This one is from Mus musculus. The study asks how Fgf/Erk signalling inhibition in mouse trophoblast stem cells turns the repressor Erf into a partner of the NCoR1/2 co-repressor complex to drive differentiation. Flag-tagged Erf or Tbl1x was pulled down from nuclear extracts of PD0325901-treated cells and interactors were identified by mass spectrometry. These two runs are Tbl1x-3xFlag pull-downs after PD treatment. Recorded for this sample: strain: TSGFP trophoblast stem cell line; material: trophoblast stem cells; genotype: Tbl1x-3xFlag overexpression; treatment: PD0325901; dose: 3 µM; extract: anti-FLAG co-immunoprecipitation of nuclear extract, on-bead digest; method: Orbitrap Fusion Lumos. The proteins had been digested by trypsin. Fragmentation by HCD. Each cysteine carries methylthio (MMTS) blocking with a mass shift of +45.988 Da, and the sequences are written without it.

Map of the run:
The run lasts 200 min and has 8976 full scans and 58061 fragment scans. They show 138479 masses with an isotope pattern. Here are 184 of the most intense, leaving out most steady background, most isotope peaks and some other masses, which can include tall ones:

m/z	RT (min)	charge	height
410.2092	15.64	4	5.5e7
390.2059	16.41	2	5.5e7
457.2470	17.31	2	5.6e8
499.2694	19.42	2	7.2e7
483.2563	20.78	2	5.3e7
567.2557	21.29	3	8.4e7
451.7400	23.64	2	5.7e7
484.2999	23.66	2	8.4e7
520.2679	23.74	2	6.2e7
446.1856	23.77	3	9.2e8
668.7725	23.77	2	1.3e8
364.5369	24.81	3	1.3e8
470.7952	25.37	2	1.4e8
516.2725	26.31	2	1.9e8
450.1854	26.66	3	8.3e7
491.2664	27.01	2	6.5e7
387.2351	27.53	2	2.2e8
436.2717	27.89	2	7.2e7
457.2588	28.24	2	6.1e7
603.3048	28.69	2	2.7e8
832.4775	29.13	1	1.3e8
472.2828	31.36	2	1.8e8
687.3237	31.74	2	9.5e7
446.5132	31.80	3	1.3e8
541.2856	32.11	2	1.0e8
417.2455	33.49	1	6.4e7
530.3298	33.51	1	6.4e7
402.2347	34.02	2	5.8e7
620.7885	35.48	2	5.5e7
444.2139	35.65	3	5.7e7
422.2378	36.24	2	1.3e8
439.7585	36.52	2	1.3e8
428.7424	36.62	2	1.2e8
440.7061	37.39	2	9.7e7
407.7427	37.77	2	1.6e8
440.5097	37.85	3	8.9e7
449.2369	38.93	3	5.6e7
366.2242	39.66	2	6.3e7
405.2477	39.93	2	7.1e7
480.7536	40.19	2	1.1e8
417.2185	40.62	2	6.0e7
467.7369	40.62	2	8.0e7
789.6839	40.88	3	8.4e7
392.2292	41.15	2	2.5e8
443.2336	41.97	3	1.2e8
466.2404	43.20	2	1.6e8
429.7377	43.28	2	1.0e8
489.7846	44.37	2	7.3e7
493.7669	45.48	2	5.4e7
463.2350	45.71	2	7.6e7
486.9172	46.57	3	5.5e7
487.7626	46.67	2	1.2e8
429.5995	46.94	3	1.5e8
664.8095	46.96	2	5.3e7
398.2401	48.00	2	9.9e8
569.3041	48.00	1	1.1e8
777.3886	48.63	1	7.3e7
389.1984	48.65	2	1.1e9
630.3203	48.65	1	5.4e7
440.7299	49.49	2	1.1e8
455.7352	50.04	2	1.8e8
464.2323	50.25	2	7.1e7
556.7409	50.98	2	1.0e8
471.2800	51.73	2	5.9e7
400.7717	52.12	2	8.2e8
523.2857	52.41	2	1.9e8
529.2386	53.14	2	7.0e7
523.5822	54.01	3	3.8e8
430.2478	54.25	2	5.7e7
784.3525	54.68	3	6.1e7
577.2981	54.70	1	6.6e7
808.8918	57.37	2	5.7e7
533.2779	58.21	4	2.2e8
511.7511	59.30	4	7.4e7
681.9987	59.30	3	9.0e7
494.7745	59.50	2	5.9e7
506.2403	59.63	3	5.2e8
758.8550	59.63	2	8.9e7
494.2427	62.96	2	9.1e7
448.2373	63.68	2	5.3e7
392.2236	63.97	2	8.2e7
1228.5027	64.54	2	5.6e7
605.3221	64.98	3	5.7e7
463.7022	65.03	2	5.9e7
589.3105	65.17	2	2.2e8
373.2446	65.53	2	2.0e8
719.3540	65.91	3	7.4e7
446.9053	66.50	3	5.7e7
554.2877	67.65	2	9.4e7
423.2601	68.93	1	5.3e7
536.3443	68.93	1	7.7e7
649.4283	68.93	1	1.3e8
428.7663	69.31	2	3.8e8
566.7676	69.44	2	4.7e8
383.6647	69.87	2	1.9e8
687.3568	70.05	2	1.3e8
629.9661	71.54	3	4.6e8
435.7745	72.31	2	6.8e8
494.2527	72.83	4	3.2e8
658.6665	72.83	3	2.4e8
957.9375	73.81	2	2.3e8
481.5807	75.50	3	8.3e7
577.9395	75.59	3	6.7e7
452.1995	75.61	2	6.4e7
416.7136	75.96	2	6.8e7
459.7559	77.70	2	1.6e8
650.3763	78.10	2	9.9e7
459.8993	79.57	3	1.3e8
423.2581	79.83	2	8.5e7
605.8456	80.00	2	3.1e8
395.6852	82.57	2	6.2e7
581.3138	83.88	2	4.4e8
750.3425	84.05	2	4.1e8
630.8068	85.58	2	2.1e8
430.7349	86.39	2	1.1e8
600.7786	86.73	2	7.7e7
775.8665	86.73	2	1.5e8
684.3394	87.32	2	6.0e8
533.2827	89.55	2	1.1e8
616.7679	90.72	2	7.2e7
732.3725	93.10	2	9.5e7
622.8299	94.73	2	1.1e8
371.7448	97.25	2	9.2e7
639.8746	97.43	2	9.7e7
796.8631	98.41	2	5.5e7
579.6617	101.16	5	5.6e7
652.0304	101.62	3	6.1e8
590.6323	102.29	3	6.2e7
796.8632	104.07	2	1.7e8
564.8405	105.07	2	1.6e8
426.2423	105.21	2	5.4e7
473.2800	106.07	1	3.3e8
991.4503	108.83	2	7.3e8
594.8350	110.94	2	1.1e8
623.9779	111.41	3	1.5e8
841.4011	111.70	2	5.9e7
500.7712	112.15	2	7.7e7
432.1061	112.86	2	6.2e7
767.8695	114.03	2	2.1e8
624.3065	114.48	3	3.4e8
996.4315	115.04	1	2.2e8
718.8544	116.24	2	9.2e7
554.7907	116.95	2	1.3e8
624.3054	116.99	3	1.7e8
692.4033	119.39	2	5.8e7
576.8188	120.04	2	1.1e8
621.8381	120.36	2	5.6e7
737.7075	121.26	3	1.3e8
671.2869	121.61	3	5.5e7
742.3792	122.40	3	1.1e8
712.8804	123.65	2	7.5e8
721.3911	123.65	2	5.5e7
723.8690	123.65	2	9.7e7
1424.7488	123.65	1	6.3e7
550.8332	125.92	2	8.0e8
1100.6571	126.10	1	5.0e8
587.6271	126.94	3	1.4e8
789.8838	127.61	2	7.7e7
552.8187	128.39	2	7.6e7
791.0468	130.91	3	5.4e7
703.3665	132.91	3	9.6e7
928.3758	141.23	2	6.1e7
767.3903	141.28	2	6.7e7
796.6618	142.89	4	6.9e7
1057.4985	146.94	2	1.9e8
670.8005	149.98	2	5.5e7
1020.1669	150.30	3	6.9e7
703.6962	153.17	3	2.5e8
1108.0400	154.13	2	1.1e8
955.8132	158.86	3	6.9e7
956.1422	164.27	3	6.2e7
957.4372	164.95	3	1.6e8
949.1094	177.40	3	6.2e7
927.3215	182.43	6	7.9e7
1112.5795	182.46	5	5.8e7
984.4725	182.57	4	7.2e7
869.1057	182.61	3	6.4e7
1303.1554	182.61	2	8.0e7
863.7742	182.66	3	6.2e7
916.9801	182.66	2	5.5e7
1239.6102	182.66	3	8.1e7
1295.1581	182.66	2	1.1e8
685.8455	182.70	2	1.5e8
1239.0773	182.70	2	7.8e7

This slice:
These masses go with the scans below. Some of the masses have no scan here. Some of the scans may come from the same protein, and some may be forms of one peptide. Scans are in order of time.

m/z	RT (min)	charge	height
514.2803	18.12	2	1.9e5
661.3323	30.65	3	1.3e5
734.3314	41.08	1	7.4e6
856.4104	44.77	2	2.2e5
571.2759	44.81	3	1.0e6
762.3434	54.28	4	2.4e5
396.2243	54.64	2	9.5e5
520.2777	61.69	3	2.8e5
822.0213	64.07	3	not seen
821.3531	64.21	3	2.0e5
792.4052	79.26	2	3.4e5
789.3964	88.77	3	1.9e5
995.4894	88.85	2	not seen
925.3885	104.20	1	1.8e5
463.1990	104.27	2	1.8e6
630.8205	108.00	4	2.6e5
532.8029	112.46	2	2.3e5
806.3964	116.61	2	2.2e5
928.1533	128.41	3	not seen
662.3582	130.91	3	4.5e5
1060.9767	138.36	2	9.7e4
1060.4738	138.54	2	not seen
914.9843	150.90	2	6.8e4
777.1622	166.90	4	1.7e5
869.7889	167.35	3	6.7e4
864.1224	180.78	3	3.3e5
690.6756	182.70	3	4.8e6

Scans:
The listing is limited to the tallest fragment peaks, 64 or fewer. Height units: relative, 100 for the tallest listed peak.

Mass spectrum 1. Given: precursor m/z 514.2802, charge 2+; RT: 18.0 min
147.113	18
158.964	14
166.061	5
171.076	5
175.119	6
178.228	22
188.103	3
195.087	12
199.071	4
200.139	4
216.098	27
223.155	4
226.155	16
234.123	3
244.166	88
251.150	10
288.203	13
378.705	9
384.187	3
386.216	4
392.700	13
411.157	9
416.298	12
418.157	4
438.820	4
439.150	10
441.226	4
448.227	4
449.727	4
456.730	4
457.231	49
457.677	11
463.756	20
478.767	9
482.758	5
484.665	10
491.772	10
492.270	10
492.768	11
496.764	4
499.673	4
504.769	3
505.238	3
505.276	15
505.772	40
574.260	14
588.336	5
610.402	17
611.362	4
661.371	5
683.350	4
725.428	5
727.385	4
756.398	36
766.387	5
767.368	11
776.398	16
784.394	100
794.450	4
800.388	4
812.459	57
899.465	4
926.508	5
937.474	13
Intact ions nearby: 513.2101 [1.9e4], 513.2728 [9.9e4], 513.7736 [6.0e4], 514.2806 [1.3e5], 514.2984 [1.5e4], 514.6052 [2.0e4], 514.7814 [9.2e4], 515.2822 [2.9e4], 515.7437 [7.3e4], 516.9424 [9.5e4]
Assignment: TNSDRPLPK (firm, 99%)
From: Structure-specific endonuclease subunit EME1 (Eme1, Q8BJW7)
Annotated peaks: y1 147.113; a2 188.103; b2-NH3 199.071; b2 216.098; y2-H2O 226.155; y2 244.166; b7-NH3^2 384.187; b7^2 392.700; b4 418.157; b8^2 441.226; y8^2 463.756; parent-H2O^2 505.276; parent-NH3^2 505.772; b5 574.260; y5 610.402; y6 725.428; a7 756.398; b7-H2O 766.387; b7-NH3 767.368; b7 784.394; y7-H2O 794.450; y7 812.459; y8 926.508

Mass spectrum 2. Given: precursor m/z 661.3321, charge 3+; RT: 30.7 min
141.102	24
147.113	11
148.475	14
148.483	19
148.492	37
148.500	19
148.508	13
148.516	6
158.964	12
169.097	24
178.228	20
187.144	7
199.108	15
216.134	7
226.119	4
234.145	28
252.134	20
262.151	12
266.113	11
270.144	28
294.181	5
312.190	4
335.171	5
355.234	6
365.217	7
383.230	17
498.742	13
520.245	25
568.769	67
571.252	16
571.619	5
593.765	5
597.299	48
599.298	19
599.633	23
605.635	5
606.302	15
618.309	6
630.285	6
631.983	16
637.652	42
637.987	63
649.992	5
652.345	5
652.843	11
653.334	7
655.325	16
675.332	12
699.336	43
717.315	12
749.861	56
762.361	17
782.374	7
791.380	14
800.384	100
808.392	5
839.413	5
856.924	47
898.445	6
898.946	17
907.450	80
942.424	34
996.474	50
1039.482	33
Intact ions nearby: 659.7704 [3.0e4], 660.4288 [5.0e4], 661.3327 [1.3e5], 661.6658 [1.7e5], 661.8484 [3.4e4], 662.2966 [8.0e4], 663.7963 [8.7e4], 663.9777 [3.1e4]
Assignment: no peptide assigned

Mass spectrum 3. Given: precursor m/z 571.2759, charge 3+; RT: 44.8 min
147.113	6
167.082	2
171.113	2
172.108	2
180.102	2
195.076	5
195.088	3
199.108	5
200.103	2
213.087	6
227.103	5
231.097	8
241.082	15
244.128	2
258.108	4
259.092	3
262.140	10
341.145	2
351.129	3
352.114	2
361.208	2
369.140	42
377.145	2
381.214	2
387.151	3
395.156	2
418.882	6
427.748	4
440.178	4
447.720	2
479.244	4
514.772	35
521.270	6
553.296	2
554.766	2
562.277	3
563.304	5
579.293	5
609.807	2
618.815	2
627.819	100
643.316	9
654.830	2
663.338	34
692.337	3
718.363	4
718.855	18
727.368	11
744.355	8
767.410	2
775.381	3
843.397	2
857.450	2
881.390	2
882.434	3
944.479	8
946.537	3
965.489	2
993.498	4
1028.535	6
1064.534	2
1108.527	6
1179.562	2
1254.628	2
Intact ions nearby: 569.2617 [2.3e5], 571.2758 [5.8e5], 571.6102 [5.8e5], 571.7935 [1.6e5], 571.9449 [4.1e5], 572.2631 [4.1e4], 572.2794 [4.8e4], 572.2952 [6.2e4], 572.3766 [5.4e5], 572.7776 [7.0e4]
Assignment: EEQAPEPRPDTTVDK (firm, 99%)
From: G patch domain-containing protein 1 (Gpatch1, Q9DBM1)
Annotated peaks: y1 147.113; internal QA-CO 172.108; internal PE-CO 199.108; internal QA 200.103; internal PD 213.087; internal PE 227.103; a2 231.097; b2-H2O 241.082; y2-H2O 244.128; internal EQ 258.108; b2 259.092; y2 262.140; y3 361.208; b3-H2O 369.140; b3 387.151; b4-H2O 440.178; y9^2 514.772; y5 563.304; y10^2 579.293; y11-H2O^2 618.815; y11^2 627.819; y12-NH3^2 654.830; y12^2 663.338; internal PEPRPD 692.337; y13-H2O^2 718.363; y13-NH3^2 718.855; y13^2 727.368; y7 775.381; y9 1028.535; y11 1254.628

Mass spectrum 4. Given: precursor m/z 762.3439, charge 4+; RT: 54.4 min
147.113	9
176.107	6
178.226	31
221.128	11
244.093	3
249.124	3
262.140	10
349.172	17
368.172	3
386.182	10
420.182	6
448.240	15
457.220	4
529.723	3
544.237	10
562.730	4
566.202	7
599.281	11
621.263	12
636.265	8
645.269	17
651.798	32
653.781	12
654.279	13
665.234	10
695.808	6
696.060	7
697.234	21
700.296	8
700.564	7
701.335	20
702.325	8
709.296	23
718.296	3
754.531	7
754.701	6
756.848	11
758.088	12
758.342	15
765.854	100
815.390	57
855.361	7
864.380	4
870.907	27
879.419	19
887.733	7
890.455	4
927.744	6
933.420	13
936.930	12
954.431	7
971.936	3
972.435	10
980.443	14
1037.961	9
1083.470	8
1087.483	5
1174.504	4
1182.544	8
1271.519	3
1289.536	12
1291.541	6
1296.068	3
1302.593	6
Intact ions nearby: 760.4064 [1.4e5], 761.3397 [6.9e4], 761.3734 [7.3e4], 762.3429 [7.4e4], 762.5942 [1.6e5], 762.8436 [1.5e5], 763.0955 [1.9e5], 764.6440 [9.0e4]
Assignment: FTHAKEEEDSDQVEVPRDQENDVSDK (firm, 99%)
From: G patch domain-containing protein 1 (Gpatch1, Q9DBM1)
Annotated peaks: y1 147.113; a2 221.128; internal DQ 244.093; b2 249.124; y2 262.140; y3 349.172; b3-H2O 368.172; b3 386.182; y4 448.240; b4 457.220; b9^2 544.237; b11-H2O^2 636.265; b11^2 645.269; y11^2 651.798; b12-H2O^2 700.296; y12^2 701.335; b12^2 709.296; y13-H2O^2 756.848; parent-NH3^4 758.088; parent-NH3^4+i 758.342; y13^2 765.854; y14^2 815.390; b15-NH3^2 864.380; y15-NH3^2 870.907; y15^2 879.419; y23^3 887.733; y24^3 933.420; y16^2 936.930; b8-H2O 954.431; y17-NH3^2 971.936; b8 972.435; y17^2 980.443; y18^2 1037.961; b10 1174.504; b11-H2O 1271.519; b11 1289.536; b22-NH3^2 1291.541; y11 1302.593

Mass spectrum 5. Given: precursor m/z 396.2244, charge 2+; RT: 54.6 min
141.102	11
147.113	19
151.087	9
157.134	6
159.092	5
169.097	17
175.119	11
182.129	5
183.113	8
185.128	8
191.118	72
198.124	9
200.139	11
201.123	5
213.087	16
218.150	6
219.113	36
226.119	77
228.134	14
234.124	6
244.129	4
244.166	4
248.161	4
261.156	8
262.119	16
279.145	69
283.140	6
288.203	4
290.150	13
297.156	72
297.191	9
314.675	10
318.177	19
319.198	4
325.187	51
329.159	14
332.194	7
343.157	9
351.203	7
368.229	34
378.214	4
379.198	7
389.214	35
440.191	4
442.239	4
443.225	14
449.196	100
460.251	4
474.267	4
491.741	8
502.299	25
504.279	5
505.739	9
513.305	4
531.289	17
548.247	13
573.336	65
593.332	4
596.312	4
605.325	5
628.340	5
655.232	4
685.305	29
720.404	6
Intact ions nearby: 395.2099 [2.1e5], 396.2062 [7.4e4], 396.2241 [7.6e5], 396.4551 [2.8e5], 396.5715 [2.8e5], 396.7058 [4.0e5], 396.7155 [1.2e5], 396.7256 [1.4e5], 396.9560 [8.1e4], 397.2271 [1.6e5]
Assignment: ALFGLDR (good, 90%)
From: Isoform 4 of Transcription factor 7-like 2 (Tcf7l2, Q924A0-4)
Annotated peaks: a2 157.134; y1 175.119; b2 185.128; y2 290.150; b3 332.194; b4 389.214; y4-H2O 442.239; y4-NH3 443.225; y4 460.251; b5 502.299; y6 720.404

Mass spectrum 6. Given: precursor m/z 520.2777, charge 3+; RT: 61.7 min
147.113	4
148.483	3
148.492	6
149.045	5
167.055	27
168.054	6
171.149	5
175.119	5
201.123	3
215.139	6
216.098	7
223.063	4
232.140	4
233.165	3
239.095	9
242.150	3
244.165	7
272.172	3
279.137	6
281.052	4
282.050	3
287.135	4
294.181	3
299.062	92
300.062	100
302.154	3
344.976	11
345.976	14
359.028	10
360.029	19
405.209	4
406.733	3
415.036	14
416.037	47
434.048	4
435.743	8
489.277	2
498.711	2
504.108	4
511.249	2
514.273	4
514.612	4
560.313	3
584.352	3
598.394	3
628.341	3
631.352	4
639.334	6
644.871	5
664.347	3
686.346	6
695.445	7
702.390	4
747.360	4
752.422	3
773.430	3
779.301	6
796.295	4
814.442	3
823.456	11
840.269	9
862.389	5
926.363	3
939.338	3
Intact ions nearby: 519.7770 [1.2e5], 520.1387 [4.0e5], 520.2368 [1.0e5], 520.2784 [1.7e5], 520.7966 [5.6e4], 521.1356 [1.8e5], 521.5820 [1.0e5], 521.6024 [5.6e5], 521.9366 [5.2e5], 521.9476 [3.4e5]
Assignment: RALDKLDGTEIN(deam)GR (speculative, 30%); or something else (fair, 70%)
From: Serine/arginine-rich splicing factor 6 (Srsf6, Q3TWW8), if the peptide is right
Annotated peaks: y1 175.119; y2 232.140; b7^2 406.733; parent-H2O^3 514.273; parent-H2O^3+i 514.612; b5 584.352; b12^2 664.347; y7 747.360; y8 862.389

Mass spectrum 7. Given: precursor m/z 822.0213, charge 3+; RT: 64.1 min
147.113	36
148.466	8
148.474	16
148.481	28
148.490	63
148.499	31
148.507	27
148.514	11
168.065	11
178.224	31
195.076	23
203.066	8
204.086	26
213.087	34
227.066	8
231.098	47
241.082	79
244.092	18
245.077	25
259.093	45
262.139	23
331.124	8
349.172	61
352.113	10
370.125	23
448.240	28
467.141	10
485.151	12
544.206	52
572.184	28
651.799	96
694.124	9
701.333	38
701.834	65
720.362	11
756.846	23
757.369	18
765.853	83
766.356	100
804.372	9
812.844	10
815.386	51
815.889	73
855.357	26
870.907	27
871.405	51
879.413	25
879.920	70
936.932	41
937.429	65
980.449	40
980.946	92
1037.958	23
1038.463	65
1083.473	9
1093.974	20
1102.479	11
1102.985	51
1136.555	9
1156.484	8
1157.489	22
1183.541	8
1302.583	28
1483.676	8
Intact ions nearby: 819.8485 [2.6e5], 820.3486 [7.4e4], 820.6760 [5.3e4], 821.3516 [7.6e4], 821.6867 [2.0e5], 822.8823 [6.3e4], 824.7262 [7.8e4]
Assignment: EEEDSDQVEVPRDQENDVSDK isolated at M+2 (firm, 99%)
From: G patch domain-containing protein 1 (Gpatch1, Q9DBM1)
Annotated peaks: y1 147.113; internal DS 203.066; internal ED-H2O 227.066; a2 231.098; b2-H2O 241.082; internal DQ 244.092; internal ED 245.077; b2 259.093; y2 262.139; internal SDQ 331.124; y3 349.172; b3-H2O 370.125; y4 448.240; b4-H2O 485.151; b5-H2O 572.184; y11^2 651.799; y12^2 701.333; y12^2+i 701.834; y13-H2O^2 756.846; y13^2 765.853; y13^2+i 766.356; y14^2 815.386; y14^2+i 815.889; y15-NH3^2 870.907; y15-NH3^2+i 871.405; y15^2 879.413; y15^2+i 879.920; y16^2 936.932; y16^2+i 937.429; y17^2 980.449; y17^2+i 980.946; y18^2 1037.958; y18^2+i 1038.463; y19-NH3^2 1093.974; y19^2 1102.479; y19^2+i 1102.985; y11 1302.583

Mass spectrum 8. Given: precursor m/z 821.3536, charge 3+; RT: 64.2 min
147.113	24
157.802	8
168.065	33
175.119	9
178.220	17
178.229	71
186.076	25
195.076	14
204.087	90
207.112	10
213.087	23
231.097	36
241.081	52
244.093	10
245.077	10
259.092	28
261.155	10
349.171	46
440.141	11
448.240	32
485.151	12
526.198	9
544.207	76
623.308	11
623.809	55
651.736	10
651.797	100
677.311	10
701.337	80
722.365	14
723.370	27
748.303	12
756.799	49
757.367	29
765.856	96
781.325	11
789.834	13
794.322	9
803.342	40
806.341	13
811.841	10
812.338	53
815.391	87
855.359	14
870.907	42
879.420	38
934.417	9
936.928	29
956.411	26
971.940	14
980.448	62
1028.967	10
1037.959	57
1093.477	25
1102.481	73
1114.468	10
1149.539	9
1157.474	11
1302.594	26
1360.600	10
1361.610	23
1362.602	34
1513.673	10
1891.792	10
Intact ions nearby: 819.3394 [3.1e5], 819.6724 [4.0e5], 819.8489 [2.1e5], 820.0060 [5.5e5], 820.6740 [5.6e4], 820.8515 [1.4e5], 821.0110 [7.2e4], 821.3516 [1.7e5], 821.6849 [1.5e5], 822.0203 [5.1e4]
Against scan 4, the neutral mass is about 584.31 Da lighter. Recurring here: scan 4's y11^2, y12^2, y13^2, y14^2, y15^2, y16^2, y17^2 and y18^2.
Assignment: EEEDSDQVEVPRDQENDVSDK (firm, 99%)
From: G patch domain-containing protein 1 (Gpatch1, Q9DBM1)
Annotated peaks: y1 147.113; a2 231.097; b2-H2O 241.081; internal DQ 244.093; internal ED 245.077; b2 259.092; y3 349.171; y4 448.240; b4-H2O 485.151; y11^2 651.797; y6 677.311; y12^2 701.337; y13^2 765.856; y7 806.341; y14^2 815.391; y15-NH3^2 870.907; y15^2 879.420; y8 934.417; y16^2 936.928; y17-NH3^2 971.940; y17^2 980.448; y18-H2O^2 1028.967; y18^2 1037.959; y19-H2O^2 1093.477; y19^2 1102.481; y11 1302.594; y13-NH3 1513.673

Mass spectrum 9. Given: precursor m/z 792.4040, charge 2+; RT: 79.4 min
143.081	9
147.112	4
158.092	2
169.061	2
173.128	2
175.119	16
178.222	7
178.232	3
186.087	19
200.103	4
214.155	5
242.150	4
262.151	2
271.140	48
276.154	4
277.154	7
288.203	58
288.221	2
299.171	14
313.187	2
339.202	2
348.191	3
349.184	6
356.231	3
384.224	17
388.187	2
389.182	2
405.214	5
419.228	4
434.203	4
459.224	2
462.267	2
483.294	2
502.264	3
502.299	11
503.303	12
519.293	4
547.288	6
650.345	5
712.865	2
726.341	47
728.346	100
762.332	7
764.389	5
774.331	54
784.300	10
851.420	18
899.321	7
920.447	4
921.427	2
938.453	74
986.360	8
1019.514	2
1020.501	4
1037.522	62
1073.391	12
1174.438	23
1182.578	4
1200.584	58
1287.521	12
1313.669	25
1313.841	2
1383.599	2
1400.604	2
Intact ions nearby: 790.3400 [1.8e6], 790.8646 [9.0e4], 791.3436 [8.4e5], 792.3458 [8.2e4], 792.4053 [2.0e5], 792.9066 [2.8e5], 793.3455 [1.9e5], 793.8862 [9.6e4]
Assignment: AAQLYVSSNSTLSSR (firm, 99%)
From: G patch domain-containing protein 1 (Gpatch1, Q9DBM1)
Annotated peaks: b2 143.081; y1-NH3 158.092; y1 175.119; internal AQ 200.103; internal QL-CO 214.155; internal QL 242.150; y2 262.151; b3 271.140; internal LY 277.154; internal AQL 313.187; y3 349.184; a4 356.231; b4 384.224; internal QLY 405.214; y4 462.267; a5 519.293; b5 547.288; y6 650.345; y7 764.389; y8 851.420; y9-H2O 920.447; y9-NH3 921.427; y9 938.453; y10-H2O 1019.514; y10-NH3 1020.501; y10 1037.522; y11-H2O 1182.578; y11 1200.584; y12 1313.669

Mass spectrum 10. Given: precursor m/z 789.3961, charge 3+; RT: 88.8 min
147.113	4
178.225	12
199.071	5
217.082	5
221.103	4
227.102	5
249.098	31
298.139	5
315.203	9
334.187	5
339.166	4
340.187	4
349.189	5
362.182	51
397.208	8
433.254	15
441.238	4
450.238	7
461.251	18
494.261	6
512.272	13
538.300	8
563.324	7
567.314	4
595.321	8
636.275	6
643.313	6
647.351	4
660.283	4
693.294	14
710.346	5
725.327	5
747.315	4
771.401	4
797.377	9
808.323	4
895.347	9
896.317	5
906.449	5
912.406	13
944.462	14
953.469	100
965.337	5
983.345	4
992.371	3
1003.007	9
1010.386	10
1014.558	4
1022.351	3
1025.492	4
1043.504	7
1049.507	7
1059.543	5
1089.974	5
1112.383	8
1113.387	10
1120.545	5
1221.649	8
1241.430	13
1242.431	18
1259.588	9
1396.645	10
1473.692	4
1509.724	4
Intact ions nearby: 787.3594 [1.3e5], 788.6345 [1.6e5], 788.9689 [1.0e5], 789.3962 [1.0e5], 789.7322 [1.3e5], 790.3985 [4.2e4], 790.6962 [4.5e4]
Assignment: (pyro)-QHLVPAEVLHSEHSSGLEGGATK (good, 90%)
From: ATP-dependent DNA helicase DDX31 (Ddx31, Q6NZQ2)
Annotated peaks: y1 147.113; internal SE-H2O 199.071; internal SE 217.082; a2 221.103; b2 249.098; internal PAE 298.139; a3 334.187; b3 362.182; internal VPAE 397.208; a4 433.254; b4 461.251; internal PAEVLH 647.351; y10 906.449; y19-H2O^2 944.462; y19^2 953.469; y20^2 1003.007; y11-H2O 1025.492; y11 1043.504; y21^2 1059.543; y13 1259.588; y14 1396.645; y15 1509.724

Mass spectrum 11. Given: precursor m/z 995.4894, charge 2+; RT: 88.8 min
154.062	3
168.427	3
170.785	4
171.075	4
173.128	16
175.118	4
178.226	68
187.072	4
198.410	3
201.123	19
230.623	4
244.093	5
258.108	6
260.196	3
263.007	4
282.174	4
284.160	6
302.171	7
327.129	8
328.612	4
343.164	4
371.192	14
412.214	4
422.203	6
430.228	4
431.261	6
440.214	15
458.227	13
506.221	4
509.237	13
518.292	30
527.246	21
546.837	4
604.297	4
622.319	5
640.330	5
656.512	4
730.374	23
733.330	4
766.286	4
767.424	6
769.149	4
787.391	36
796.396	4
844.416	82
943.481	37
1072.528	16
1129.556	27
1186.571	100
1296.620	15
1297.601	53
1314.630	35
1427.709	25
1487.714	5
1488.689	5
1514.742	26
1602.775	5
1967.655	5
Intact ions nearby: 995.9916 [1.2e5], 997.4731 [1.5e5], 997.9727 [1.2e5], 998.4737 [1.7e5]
Assignment: SLTSSSLQGGEVGGPDSGNLK (firm, 99%)
From: KAT8 regulatory NSL complex subunit 1 (Kansl1, Q80TG1)
Annotated peaks: a2 173.128; internal GE 187.072; b2 201.123; internal GGE 244.093; y2 260.196; b3-H2O 284.160; b3 302.171; internal GGPD 327.129; internal GGEV 343.164; b4-H2O 371.192; y4 431.261; b5-H2O 458.227; y5 518.292; y7 730.374; y8 787.391; y9 844.416; y10 943.481; y11 1072.528; y12 1129.556; y13 1186.571; y14-H2O 1296.620; y14-NH3 1297.601; y14 1314.630; y15 1427.709; y16 1514.742

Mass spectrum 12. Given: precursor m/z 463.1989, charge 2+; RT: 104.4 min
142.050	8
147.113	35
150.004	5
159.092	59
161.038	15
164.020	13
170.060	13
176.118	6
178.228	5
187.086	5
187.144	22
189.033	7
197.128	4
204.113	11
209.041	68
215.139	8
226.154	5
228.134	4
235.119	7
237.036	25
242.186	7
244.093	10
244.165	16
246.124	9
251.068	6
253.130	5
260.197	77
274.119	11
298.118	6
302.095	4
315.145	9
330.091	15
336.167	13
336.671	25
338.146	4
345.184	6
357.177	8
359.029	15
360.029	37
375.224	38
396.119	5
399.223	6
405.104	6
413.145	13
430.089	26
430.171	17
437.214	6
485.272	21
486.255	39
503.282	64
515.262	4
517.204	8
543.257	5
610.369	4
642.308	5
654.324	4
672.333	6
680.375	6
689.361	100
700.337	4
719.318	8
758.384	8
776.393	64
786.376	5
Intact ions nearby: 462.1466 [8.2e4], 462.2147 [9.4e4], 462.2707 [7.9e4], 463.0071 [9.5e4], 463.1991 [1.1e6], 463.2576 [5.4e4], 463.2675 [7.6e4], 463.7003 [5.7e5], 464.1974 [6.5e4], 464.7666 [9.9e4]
Assignment: CSWQDLK (firm, 99%)
From: Serine/arginine-rich splicing factor 6 (Srsf6, Q3TWW8) (or a close relative)
Annotated peaks: y1 147.113; W immonium 159.092; a2 209.041; b2 237.036; y2-H2O 242.186; internal QD 244.093; internal SW-CO 246.124; y2 260.197; internal SW 274.119; internal WQ 315.145; y5-NH3^2 336.671; y5^2 345.184; internal QDL 357.177; y3 375.224; b3-H2O 405.104; internal WQD 430.171; y4-H2O 485.272; y4-NH3 486.255; y4 503.282; internal SWQD 517.204; internal WQDL 543.257; y5-NH3 672.333; y5 689.361; y6-H2O 758.384; y6 776.393

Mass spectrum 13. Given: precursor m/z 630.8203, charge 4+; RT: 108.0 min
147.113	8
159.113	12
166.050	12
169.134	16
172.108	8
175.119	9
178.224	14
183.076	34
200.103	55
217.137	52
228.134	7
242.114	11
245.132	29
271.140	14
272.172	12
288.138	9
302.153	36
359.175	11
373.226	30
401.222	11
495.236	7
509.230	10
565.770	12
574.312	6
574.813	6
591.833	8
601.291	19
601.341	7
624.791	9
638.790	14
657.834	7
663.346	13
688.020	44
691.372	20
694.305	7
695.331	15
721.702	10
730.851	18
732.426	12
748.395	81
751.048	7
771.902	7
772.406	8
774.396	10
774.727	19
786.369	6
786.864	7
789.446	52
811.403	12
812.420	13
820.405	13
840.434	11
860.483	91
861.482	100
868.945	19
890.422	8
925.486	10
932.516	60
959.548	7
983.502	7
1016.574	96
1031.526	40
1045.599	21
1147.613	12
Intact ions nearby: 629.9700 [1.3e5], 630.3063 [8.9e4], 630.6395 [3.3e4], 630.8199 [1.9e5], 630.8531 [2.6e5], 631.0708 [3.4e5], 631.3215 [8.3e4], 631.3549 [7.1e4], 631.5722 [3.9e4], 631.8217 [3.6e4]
Assignment: AQASTPDLGHSSWHLALGGGTVTTR (firm, 99%)
From: G patch domain-containing protein 1 (Gpatch1, Q9DBM1)
Annotated peaks: a2 172.108; y1 175.119; b2-NH3 183.076; b2 200.103; internal LGG 228.134; b3 271.140; y12^2 591.833; y20^3 688.020; y7 691.372; y21^3 721.702; y8 748.395; y15^2 771.902; y15^2+i 772.406; y23^3 774.396; y23^3+i 774.727; b15-NH3^2 786.369; b15-NH3^2+i 786.864; y16^2 840.434; y9 861.482; y17^2 868.945; y18^2 925.486; y10 932.516; y20^2 1031.526; y11 1045.599

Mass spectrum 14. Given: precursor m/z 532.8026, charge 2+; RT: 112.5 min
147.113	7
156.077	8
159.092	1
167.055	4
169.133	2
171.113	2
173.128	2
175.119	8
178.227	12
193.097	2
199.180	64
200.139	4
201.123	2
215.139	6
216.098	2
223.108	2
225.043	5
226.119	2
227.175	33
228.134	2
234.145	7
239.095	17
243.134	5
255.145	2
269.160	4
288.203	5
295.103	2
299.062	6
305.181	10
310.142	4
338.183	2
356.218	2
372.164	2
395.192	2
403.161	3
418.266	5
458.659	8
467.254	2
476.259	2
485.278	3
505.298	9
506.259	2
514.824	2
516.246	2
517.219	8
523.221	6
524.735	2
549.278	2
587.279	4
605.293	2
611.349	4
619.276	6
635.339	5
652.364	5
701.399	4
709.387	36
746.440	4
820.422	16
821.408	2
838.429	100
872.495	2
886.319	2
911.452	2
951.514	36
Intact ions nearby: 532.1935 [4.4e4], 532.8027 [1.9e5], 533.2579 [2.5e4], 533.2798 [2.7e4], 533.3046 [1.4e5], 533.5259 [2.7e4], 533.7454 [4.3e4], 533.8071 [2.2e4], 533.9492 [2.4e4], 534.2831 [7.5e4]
Assignment: ILEGFSLASK (firm, 99%)
From: G patch domain-containing protein 1 (Gpatch1, Q9DBM1)
Annotated peaks: y1 147.113; internal SL-CO 173.128; a2 199.180; internal SL 201.123; internal LE-CO 215.139; b2 227.175; y2 234.145; internal LE 243.134; y3 305.181; b3 356.218; y4 418.266; y9-H2O^2 467.254; y9^2 476.259; y5 505.298; y6-NH3 635.339; y6 652.364; y7 709.387; y8-H2O 820.422; y8-NH3 821.408; y8 838.429; y9 951.514

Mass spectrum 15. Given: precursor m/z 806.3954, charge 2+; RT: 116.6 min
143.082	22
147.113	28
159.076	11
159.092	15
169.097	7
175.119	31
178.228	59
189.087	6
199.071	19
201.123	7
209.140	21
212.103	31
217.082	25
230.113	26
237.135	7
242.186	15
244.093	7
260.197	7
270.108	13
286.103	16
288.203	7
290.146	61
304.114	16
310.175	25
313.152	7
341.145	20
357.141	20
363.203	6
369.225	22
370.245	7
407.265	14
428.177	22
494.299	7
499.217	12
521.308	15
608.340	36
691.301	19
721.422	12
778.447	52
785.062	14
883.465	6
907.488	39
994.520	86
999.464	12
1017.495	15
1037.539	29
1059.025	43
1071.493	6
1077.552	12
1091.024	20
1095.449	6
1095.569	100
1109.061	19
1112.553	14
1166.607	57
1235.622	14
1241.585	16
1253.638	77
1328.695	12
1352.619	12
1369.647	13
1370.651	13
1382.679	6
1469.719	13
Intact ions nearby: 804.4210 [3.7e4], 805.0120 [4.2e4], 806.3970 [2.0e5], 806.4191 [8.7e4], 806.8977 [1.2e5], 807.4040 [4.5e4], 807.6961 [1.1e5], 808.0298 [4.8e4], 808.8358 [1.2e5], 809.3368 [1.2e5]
Assignment: AASESATSEGLSNFLK (firm, 99%)
From: KAT8 regulatory NSL complex subunit 1 (Kansl1, Q80TG1)
Annotated peaks: b2 143.082; y1 147.113; internal AS 159.076; internal TS 189.087; internal SE-H2O 199.071; internal LS 201.123; b3-H2O 212.103; internal SE 217.082; b3 230.113; y2-H2O 242.186; y2 260.197; internal SES-H2O 286.103; internal SES 304.114; b4-H2O 341.145; y3 407.265; b5-H2O 428.177; b6-H2O 499.217; y4 521.308; y5 608.340; y6 721.422; y7 778.447; y8 907.488; y9 994.520; y10-H2O 1077.552; y10 1095.569; y11 1166.607; y12-H2O 1235.622; y12 1253.638; y13 1382.679; y14 1469.719

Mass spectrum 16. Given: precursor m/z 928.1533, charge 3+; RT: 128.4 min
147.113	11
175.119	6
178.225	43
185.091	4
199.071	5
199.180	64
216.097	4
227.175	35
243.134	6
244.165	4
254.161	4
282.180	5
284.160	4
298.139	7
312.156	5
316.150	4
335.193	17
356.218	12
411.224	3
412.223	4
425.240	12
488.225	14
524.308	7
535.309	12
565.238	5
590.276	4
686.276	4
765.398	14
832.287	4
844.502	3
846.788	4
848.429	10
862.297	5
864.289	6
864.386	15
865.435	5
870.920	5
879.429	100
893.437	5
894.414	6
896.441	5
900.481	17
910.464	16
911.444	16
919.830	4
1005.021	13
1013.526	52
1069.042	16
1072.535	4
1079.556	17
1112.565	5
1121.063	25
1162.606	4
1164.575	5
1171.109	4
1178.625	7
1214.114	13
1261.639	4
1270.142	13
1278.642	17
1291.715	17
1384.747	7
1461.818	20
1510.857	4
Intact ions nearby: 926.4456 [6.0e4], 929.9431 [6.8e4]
Assignment: LIESVSQPSENHGILVSNITESLSTK (good, 90%)
From: KAT8 regulatory NSL complex subunit 1 (Kansl1, Q80TG1)
Annotated peaks: y1 147.113; internal PS 185.091; a2 199.180; internal SQ 216.097; b2 227.175; internal IE 243.134; internal ESV-H2O 298.139; internal ESV 316.150; y3 335.193; b3 356.218; b4-H2O 425.240; b5-H2O 524.308; y5 535.309; internal PSENH 565.238; y7 765.398; y19-NH3^2 1005.021; y19^2 1013.526; y20-NH3^2 1069.042; y10 1079.556; y21-NH3^2 1112.565; y21^2 1121.063; y11 1178.625; y23^2 1214.114; y24^2 1278.642; y12 1291.715; y14 1461.818

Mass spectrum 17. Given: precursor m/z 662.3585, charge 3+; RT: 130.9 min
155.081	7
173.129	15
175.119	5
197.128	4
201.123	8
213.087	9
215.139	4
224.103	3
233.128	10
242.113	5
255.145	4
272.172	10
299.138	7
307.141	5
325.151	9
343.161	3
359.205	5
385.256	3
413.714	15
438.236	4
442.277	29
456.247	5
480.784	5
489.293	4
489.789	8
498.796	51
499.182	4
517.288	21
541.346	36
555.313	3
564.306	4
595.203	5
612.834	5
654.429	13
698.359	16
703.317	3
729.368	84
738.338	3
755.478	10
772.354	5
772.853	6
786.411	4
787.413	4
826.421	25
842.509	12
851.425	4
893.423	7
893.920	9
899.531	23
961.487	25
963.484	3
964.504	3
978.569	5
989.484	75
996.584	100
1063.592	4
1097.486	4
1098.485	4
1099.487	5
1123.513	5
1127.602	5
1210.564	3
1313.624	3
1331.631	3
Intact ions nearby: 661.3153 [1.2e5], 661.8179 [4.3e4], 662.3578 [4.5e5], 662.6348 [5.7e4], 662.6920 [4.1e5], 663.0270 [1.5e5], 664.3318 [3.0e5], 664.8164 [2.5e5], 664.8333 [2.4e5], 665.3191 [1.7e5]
Assignment: RFNVPDPYPGSTLVGLPR (firm, 99%)
From: G patch domain-containing protein 1 (Gpatch1, Q9DBM1)
Annotated peaks: internal PG 155.081; y1 175.119; internal VP 197.128; internal PD 213.087; internal TL 215.139; internal PGS-H2O 224.103; internal PGS 242.113; y2-NH3 255.145; y2 272.172; internal PGST 343.161; y3 385.256; b7^2 413.714; y4 442.277; internal PGSTL 456.247; a4 489.293; y10-H2O^2 489.789; y10^2 498.796; b4 517.288; y5 541.346; internal PGSTLV 555.313; y6 654.429; b6 729.368; y7 755.478; b7 826.421; y8 842.509; y9 899.531; a8 961.487; y10-H2O 978.569; b8 989.484; y10 996.584; b12-H2O 1313.624; b12 1331.631

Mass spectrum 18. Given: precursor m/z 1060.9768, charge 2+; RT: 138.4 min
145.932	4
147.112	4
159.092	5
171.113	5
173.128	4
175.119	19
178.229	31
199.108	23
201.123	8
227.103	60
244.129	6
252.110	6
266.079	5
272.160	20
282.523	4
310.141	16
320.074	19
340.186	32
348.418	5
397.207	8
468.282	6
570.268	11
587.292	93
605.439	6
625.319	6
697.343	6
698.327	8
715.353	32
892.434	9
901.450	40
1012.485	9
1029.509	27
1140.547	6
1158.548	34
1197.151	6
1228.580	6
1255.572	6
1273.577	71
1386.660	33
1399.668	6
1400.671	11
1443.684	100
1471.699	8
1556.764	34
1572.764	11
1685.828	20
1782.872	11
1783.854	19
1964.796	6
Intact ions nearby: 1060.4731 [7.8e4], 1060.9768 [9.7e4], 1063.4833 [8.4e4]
Assignment: CSTPELGLDEQSVQPWER isolated at M+1 (firm, 99%)
From: KAT8 regulatory NSL complex subunit 1 (Kansl1, Q80TG1)
Annotated peaks: W immonium 159.092; internal LG 171.113; y1 175.119; internal TP 199.108; internal PE 227.103; b3-H2O 320.074; internal PEL 340.186; internal PELG 397.207; y4-NH3 570.268; y4 587.292; internal PELGLD 625.319; y5-H2O 697.343; y5-NH3 698.327; y5 715.353; y7 901.450; y8-NH3 1012.485; y8 1029.509; y9-H2O 1140.547; y9 1158.548; y10-H2O 1255.572; y10 1273.577; y11 1386.660; y12 1443.684; y13 1556.764; y15 1782.872

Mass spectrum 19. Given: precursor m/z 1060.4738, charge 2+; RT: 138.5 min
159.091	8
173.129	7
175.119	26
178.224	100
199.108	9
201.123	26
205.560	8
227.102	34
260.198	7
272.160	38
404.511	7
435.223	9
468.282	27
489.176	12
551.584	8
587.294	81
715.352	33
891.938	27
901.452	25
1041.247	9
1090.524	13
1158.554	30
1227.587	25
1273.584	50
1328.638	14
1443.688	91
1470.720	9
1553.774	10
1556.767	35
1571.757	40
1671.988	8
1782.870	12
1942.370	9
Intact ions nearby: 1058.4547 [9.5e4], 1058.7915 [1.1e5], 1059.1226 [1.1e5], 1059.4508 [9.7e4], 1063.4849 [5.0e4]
Assignment: CSTPELGLDEQSVQPWER (firm, 99%)
From: KAT8 regulatory NSL complex subunit 1 (Kansl1, Q80TG1)
Annotated peaks: W immonium 159.091; y1 175.119; internal TP 199.108; internal PE 227.102; y4 587.294; y5 715.352; y15^2 891.938; y7 901.452; y9 1158.554; y10 1273.584; y12 1443.688; y13 1556.767; y15 1782.870

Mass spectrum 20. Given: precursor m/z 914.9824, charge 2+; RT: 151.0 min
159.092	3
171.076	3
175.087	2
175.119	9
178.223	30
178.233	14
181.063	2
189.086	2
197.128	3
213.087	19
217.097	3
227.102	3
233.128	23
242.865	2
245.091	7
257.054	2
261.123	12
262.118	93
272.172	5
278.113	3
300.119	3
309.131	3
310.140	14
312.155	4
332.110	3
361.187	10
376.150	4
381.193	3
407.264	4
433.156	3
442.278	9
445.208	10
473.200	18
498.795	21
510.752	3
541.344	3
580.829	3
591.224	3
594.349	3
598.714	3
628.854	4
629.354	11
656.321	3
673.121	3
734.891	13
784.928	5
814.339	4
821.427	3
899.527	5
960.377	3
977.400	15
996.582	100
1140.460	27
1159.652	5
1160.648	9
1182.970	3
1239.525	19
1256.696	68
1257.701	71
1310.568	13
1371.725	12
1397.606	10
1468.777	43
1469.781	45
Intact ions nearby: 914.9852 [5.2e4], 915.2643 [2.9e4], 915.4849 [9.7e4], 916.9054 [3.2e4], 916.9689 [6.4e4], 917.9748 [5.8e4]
Relative to scan 17, the neutral mass is about 156.10 Da lighter. The peaks in common include that scan's y1, y2, y4, y5, y9, y10 and y10^2. Moved by the same mass: that scan's b4 to 361.187 (b3 here).
Assignment: FNVPDPYPGSTLVGLPR (firm, 99%)
From: G patch domain-containing protein 1 (Gpatch1, Q9DBM1)
Annotated peaks: internal ST-H2O 171.076; y1 175.119; internal ST 189.086; internal VP 197.128; internal PD 213.087; internal PY-CO 233.128; b2-NH3 245.091; internal PY 261.123; b2 262.118; y2 272.172; internal PDP 310.140; internal VPD 312.155; b3 361.187; internal DPY 376.150; y4 442.278; internal PDPY 473.200; y10^2 498.795; y5 541.344; y12^2 628.854; y14^2 734.891; y9 899.527; y10 996.582; y11 1159.652; y12 1256.696; y12+i 1257.701; y13 1371.725; y14 1468.777; y14+i 1469.781

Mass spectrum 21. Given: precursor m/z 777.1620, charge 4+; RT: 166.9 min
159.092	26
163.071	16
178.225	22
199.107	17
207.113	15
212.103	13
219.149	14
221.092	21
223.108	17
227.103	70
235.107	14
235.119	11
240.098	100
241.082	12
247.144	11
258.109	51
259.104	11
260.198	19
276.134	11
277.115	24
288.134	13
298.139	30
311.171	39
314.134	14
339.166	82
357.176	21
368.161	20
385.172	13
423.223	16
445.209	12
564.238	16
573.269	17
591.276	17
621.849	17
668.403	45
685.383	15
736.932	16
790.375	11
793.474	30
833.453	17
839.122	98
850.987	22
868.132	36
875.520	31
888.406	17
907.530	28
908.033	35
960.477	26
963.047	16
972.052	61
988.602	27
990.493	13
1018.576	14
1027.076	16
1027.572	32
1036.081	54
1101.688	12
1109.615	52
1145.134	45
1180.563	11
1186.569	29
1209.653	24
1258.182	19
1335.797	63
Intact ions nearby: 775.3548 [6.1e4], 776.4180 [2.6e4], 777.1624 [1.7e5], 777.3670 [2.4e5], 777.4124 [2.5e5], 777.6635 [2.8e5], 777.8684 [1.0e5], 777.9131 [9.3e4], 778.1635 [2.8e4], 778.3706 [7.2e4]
Assignment: EQVFSPEAFQELDLHPHLISTINTVLK (firm, 99%)
From: ATP-dependent DNA helicase DDX31 (Ddx31, Q6NZQ2)
Annotated peaks: internal PE-CO 199.107; internal FS-CO 207.113; internal VF-CO 219.149; internal PE 227.103; internal FS 235.107; internal HP 235.119; b2-H2O 240.098; b2-NH3 241.082; internal VF 247.144; b2 258.109; y2 260.198; internal FQ 276.134; internal PEA 298.139; internal SPE 314.134; b3-H2O 339.166; b3 357.176; internal SPEA 385.172; internal PEAF 445.209; b5-H2O 573.269; b5 591.276; y12^2 668.403; y13^2 736.932; y14^2 793.474; y22^3 839.122; y15^2 850.987; y23^3 868.132; y8 875.520; b8 888.406; y16^2 907.530; y16^2+i 908.033; y17-H2O^2 963.047; y17^2 972.052; y9 988.602; y18-H2O^2 1027.076; y18-NH3^2 1027.572; y18^2 1036.081; y10 1101.688; y19^2 1109.615; y20^2 1145.134; y21^2 1209.653; y22^2 1258.182; y12 1335.797

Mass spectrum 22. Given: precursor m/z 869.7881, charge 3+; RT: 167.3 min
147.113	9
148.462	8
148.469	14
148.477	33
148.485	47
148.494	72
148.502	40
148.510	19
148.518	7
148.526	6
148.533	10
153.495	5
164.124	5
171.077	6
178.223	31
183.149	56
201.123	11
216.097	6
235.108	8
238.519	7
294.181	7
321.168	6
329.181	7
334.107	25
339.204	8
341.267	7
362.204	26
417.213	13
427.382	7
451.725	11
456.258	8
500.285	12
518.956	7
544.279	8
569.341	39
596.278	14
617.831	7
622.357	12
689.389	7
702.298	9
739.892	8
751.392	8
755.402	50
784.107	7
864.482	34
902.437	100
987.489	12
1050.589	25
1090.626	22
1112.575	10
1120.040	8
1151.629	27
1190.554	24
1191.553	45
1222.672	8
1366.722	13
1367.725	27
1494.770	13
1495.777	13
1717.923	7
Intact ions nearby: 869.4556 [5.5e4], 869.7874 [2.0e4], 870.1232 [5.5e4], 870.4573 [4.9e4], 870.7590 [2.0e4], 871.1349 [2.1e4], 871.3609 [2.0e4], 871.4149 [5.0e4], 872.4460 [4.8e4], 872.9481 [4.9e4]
Assignment: RGELLGEM(ox)PIQGSATSVLEFLSQK isolated at M+1 (firm, 99%)
From: G patch domain-containing protein 1 (Gpatch1, Q9DBM1)
Annotated peaks: y1 147.113; internal GSA 216.097; internal LSQ 329.181; internal GEM(ox) 334.107; internal PIQ 339.204; y3 362.204; b8^2 451.725; b4 456.258; b5 569.341; y5 622.357; y6 751.392; b7 755.402; y7 864.482; b8 902.437; y9 1050.589; b10 1112.575; y10 1151.629; y11 1222.672; y13 1366.722; y13+i 1367.725; y14 1494.770; y14+i 1495.777

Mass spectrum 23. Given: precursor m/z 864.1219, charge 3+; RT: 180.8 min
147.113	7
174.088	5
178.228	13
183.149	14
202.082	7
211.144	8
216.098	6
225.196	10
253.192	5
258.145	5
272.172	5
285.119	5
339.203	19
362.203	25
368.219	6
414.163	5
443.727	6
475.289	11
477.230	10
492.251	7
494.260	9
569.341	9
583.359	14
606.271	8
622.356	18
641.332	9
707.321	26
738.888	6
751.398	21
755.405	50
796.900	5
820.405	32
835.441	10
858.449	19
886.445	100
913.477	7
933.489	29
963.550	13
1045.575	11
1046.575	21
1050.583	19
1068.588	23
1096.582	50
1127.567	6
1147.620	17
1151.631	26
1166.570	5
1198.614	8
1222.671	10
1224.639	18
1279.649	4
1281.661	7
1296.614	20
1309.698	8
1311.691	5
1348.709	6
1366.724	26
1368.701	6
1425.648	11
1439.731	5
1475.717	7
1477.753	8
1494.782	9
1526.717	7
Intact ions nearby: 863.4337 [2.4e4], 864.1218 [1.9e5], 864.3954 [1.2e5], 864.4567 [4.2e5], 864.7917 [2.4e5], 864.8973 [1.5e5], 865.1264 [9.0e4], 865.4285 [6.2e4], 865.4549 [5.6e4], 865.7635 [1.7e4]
Assignment: RGELLGEMPIQGSATSVLEFLSQK (firm, 99%)
From: G patch domain-containing protein 1 (Gpatch1, Q9DBM1)
Annotated peaks: y1 147.113; internal PI-CO 183.149; internal PI 211.144; internal SQ 216.098; y2-NH3 258.145; internal PIQ 339.203; y3 362.203; b8^2 443.727; y4 475.289; b9^2 492.251; b5 569.341; y5 622.356; b12^2 641.332; y14-H2O^2 738.888; y6 751.398; b7 755.405; parent-NH3^3 858.449; b8 886.445; y8 963.550; y9 1050.583; a10 1068.588; b10 1096.582; y10 1151.631; y11 1222.671; b11 1224.639; b12 1281.661; y12 1309.698; y13-H2O 1348.709; y13 1366.724; b13 1368.701; b14 1439.731; y14-NH3 1477.753; y14 1494.782
Probable co-eluting peptide: NSTECTLILTEGDSAK (2+), giving b2 202.082; y5 477.230; y6 606.271; y7 707.321; y8 820.405; y9 933.489; y10 1046.575; y11 1147.620; y12 1296.614; y14 1526.717

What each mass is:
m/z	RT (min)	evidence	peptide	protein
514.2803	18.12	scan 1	TNSDRPLPK	Eme1
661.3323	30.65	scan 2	unassigned	-
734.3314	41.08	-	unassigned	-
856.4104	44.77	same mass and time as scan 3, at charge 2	EEQAPEPRPDTTVDK	Gpatch1
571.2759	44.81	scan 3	EEQAPEPRPDTTVDK	Gpatch1
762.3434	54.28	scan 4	FTHAKEEEDSDQVEVPRDQENDVSDK	Gpatch1
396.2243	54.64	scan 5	ALFGLDR	Tcf7l2
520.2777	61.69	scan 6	RALDKLDGTEIN(deam)GR (only a guess)	Srsf6, if the peptide is right
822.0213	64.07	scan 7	EEEDSDQVEVPRDQENDVSDK isolated at M+2	Gpatch1
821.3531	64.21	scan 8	EEEDSDQVEVPRDQENDVSDK	Gpatch1
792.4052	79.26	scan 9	AAQLYVSSNSTLSSR	Gpatch1
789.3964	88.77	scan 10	(pyro)-QHLVPAEVLHSEHSSGLEGGATK	Ddx31
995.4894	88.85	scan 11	SLTSSSLQGGEVGGPDSGNLK	Kansl1
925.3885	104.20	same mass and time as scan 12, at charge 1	CSWQDLK	Srsf6 (or a close relative)
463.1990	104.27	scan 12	CSWQDLK	Srsf6 (or a close relative)
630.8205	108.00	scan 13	AQASTPDLGHSSWHLALGGGTVTTR	Gpatch1
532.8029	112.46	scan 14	ILEGFSLASK	Gpatch1
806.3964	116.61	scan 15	AASESATSEGLSNFLK	Kansl1
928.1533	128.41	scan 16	LIESVSQPSENHGILVSNITESLSTK	Kansl1
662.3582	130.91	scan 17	RFNVPDPYPGSTLVGLPR	Gpatch1
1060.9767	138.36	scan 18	CSTPELGLDEQSVQPWER isolated at M+1	Kansl1
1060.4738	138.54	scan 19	CSTPELGLDEQSVQPWER	Kansl1
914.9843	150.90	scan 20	FNVPDPYPGSTLVGLPR	Gpatch1
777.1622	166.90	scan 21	EQVFSPEAFQELDLHPHLISTINTVLK	Ddx31
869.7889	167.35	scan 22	RGELLGEM(ox)PIQGSATSVLEFLSQK isolated at M+1	Gpatch1
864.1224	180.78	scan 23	RGELLGEMPIQGSATSVLEFLSQK	Gpatch1
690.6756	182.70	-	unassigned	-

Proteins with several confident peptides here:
- Scans 3, 4, 7, 8, 9, 13, 14, 17, 20, 22 and 23: 9 peptides of G patch domain-containing protein 1 (Gpatch1, Q9DBM1). These scans cover residues 346-355, 419-442, 475-499, 554-594, 622-639 and 721-735 of its 930 residues.
- Scans 10 and 21: 2 peptides of ATP-dependent DNA helicase DDX31 (Ddx31, Q6NZQ2). These scans cover residues 97-123 and 643-665 of its 687 residues.
- Scans 11, 15, 16, 18 and 19: 4 peptides of KAT8 regulatory NSL complex subunit 1 (Kansl1, Q80TG1). These scans cover residues 182-202, 357-372, 510-535 and 951-968 of its 1036 residues.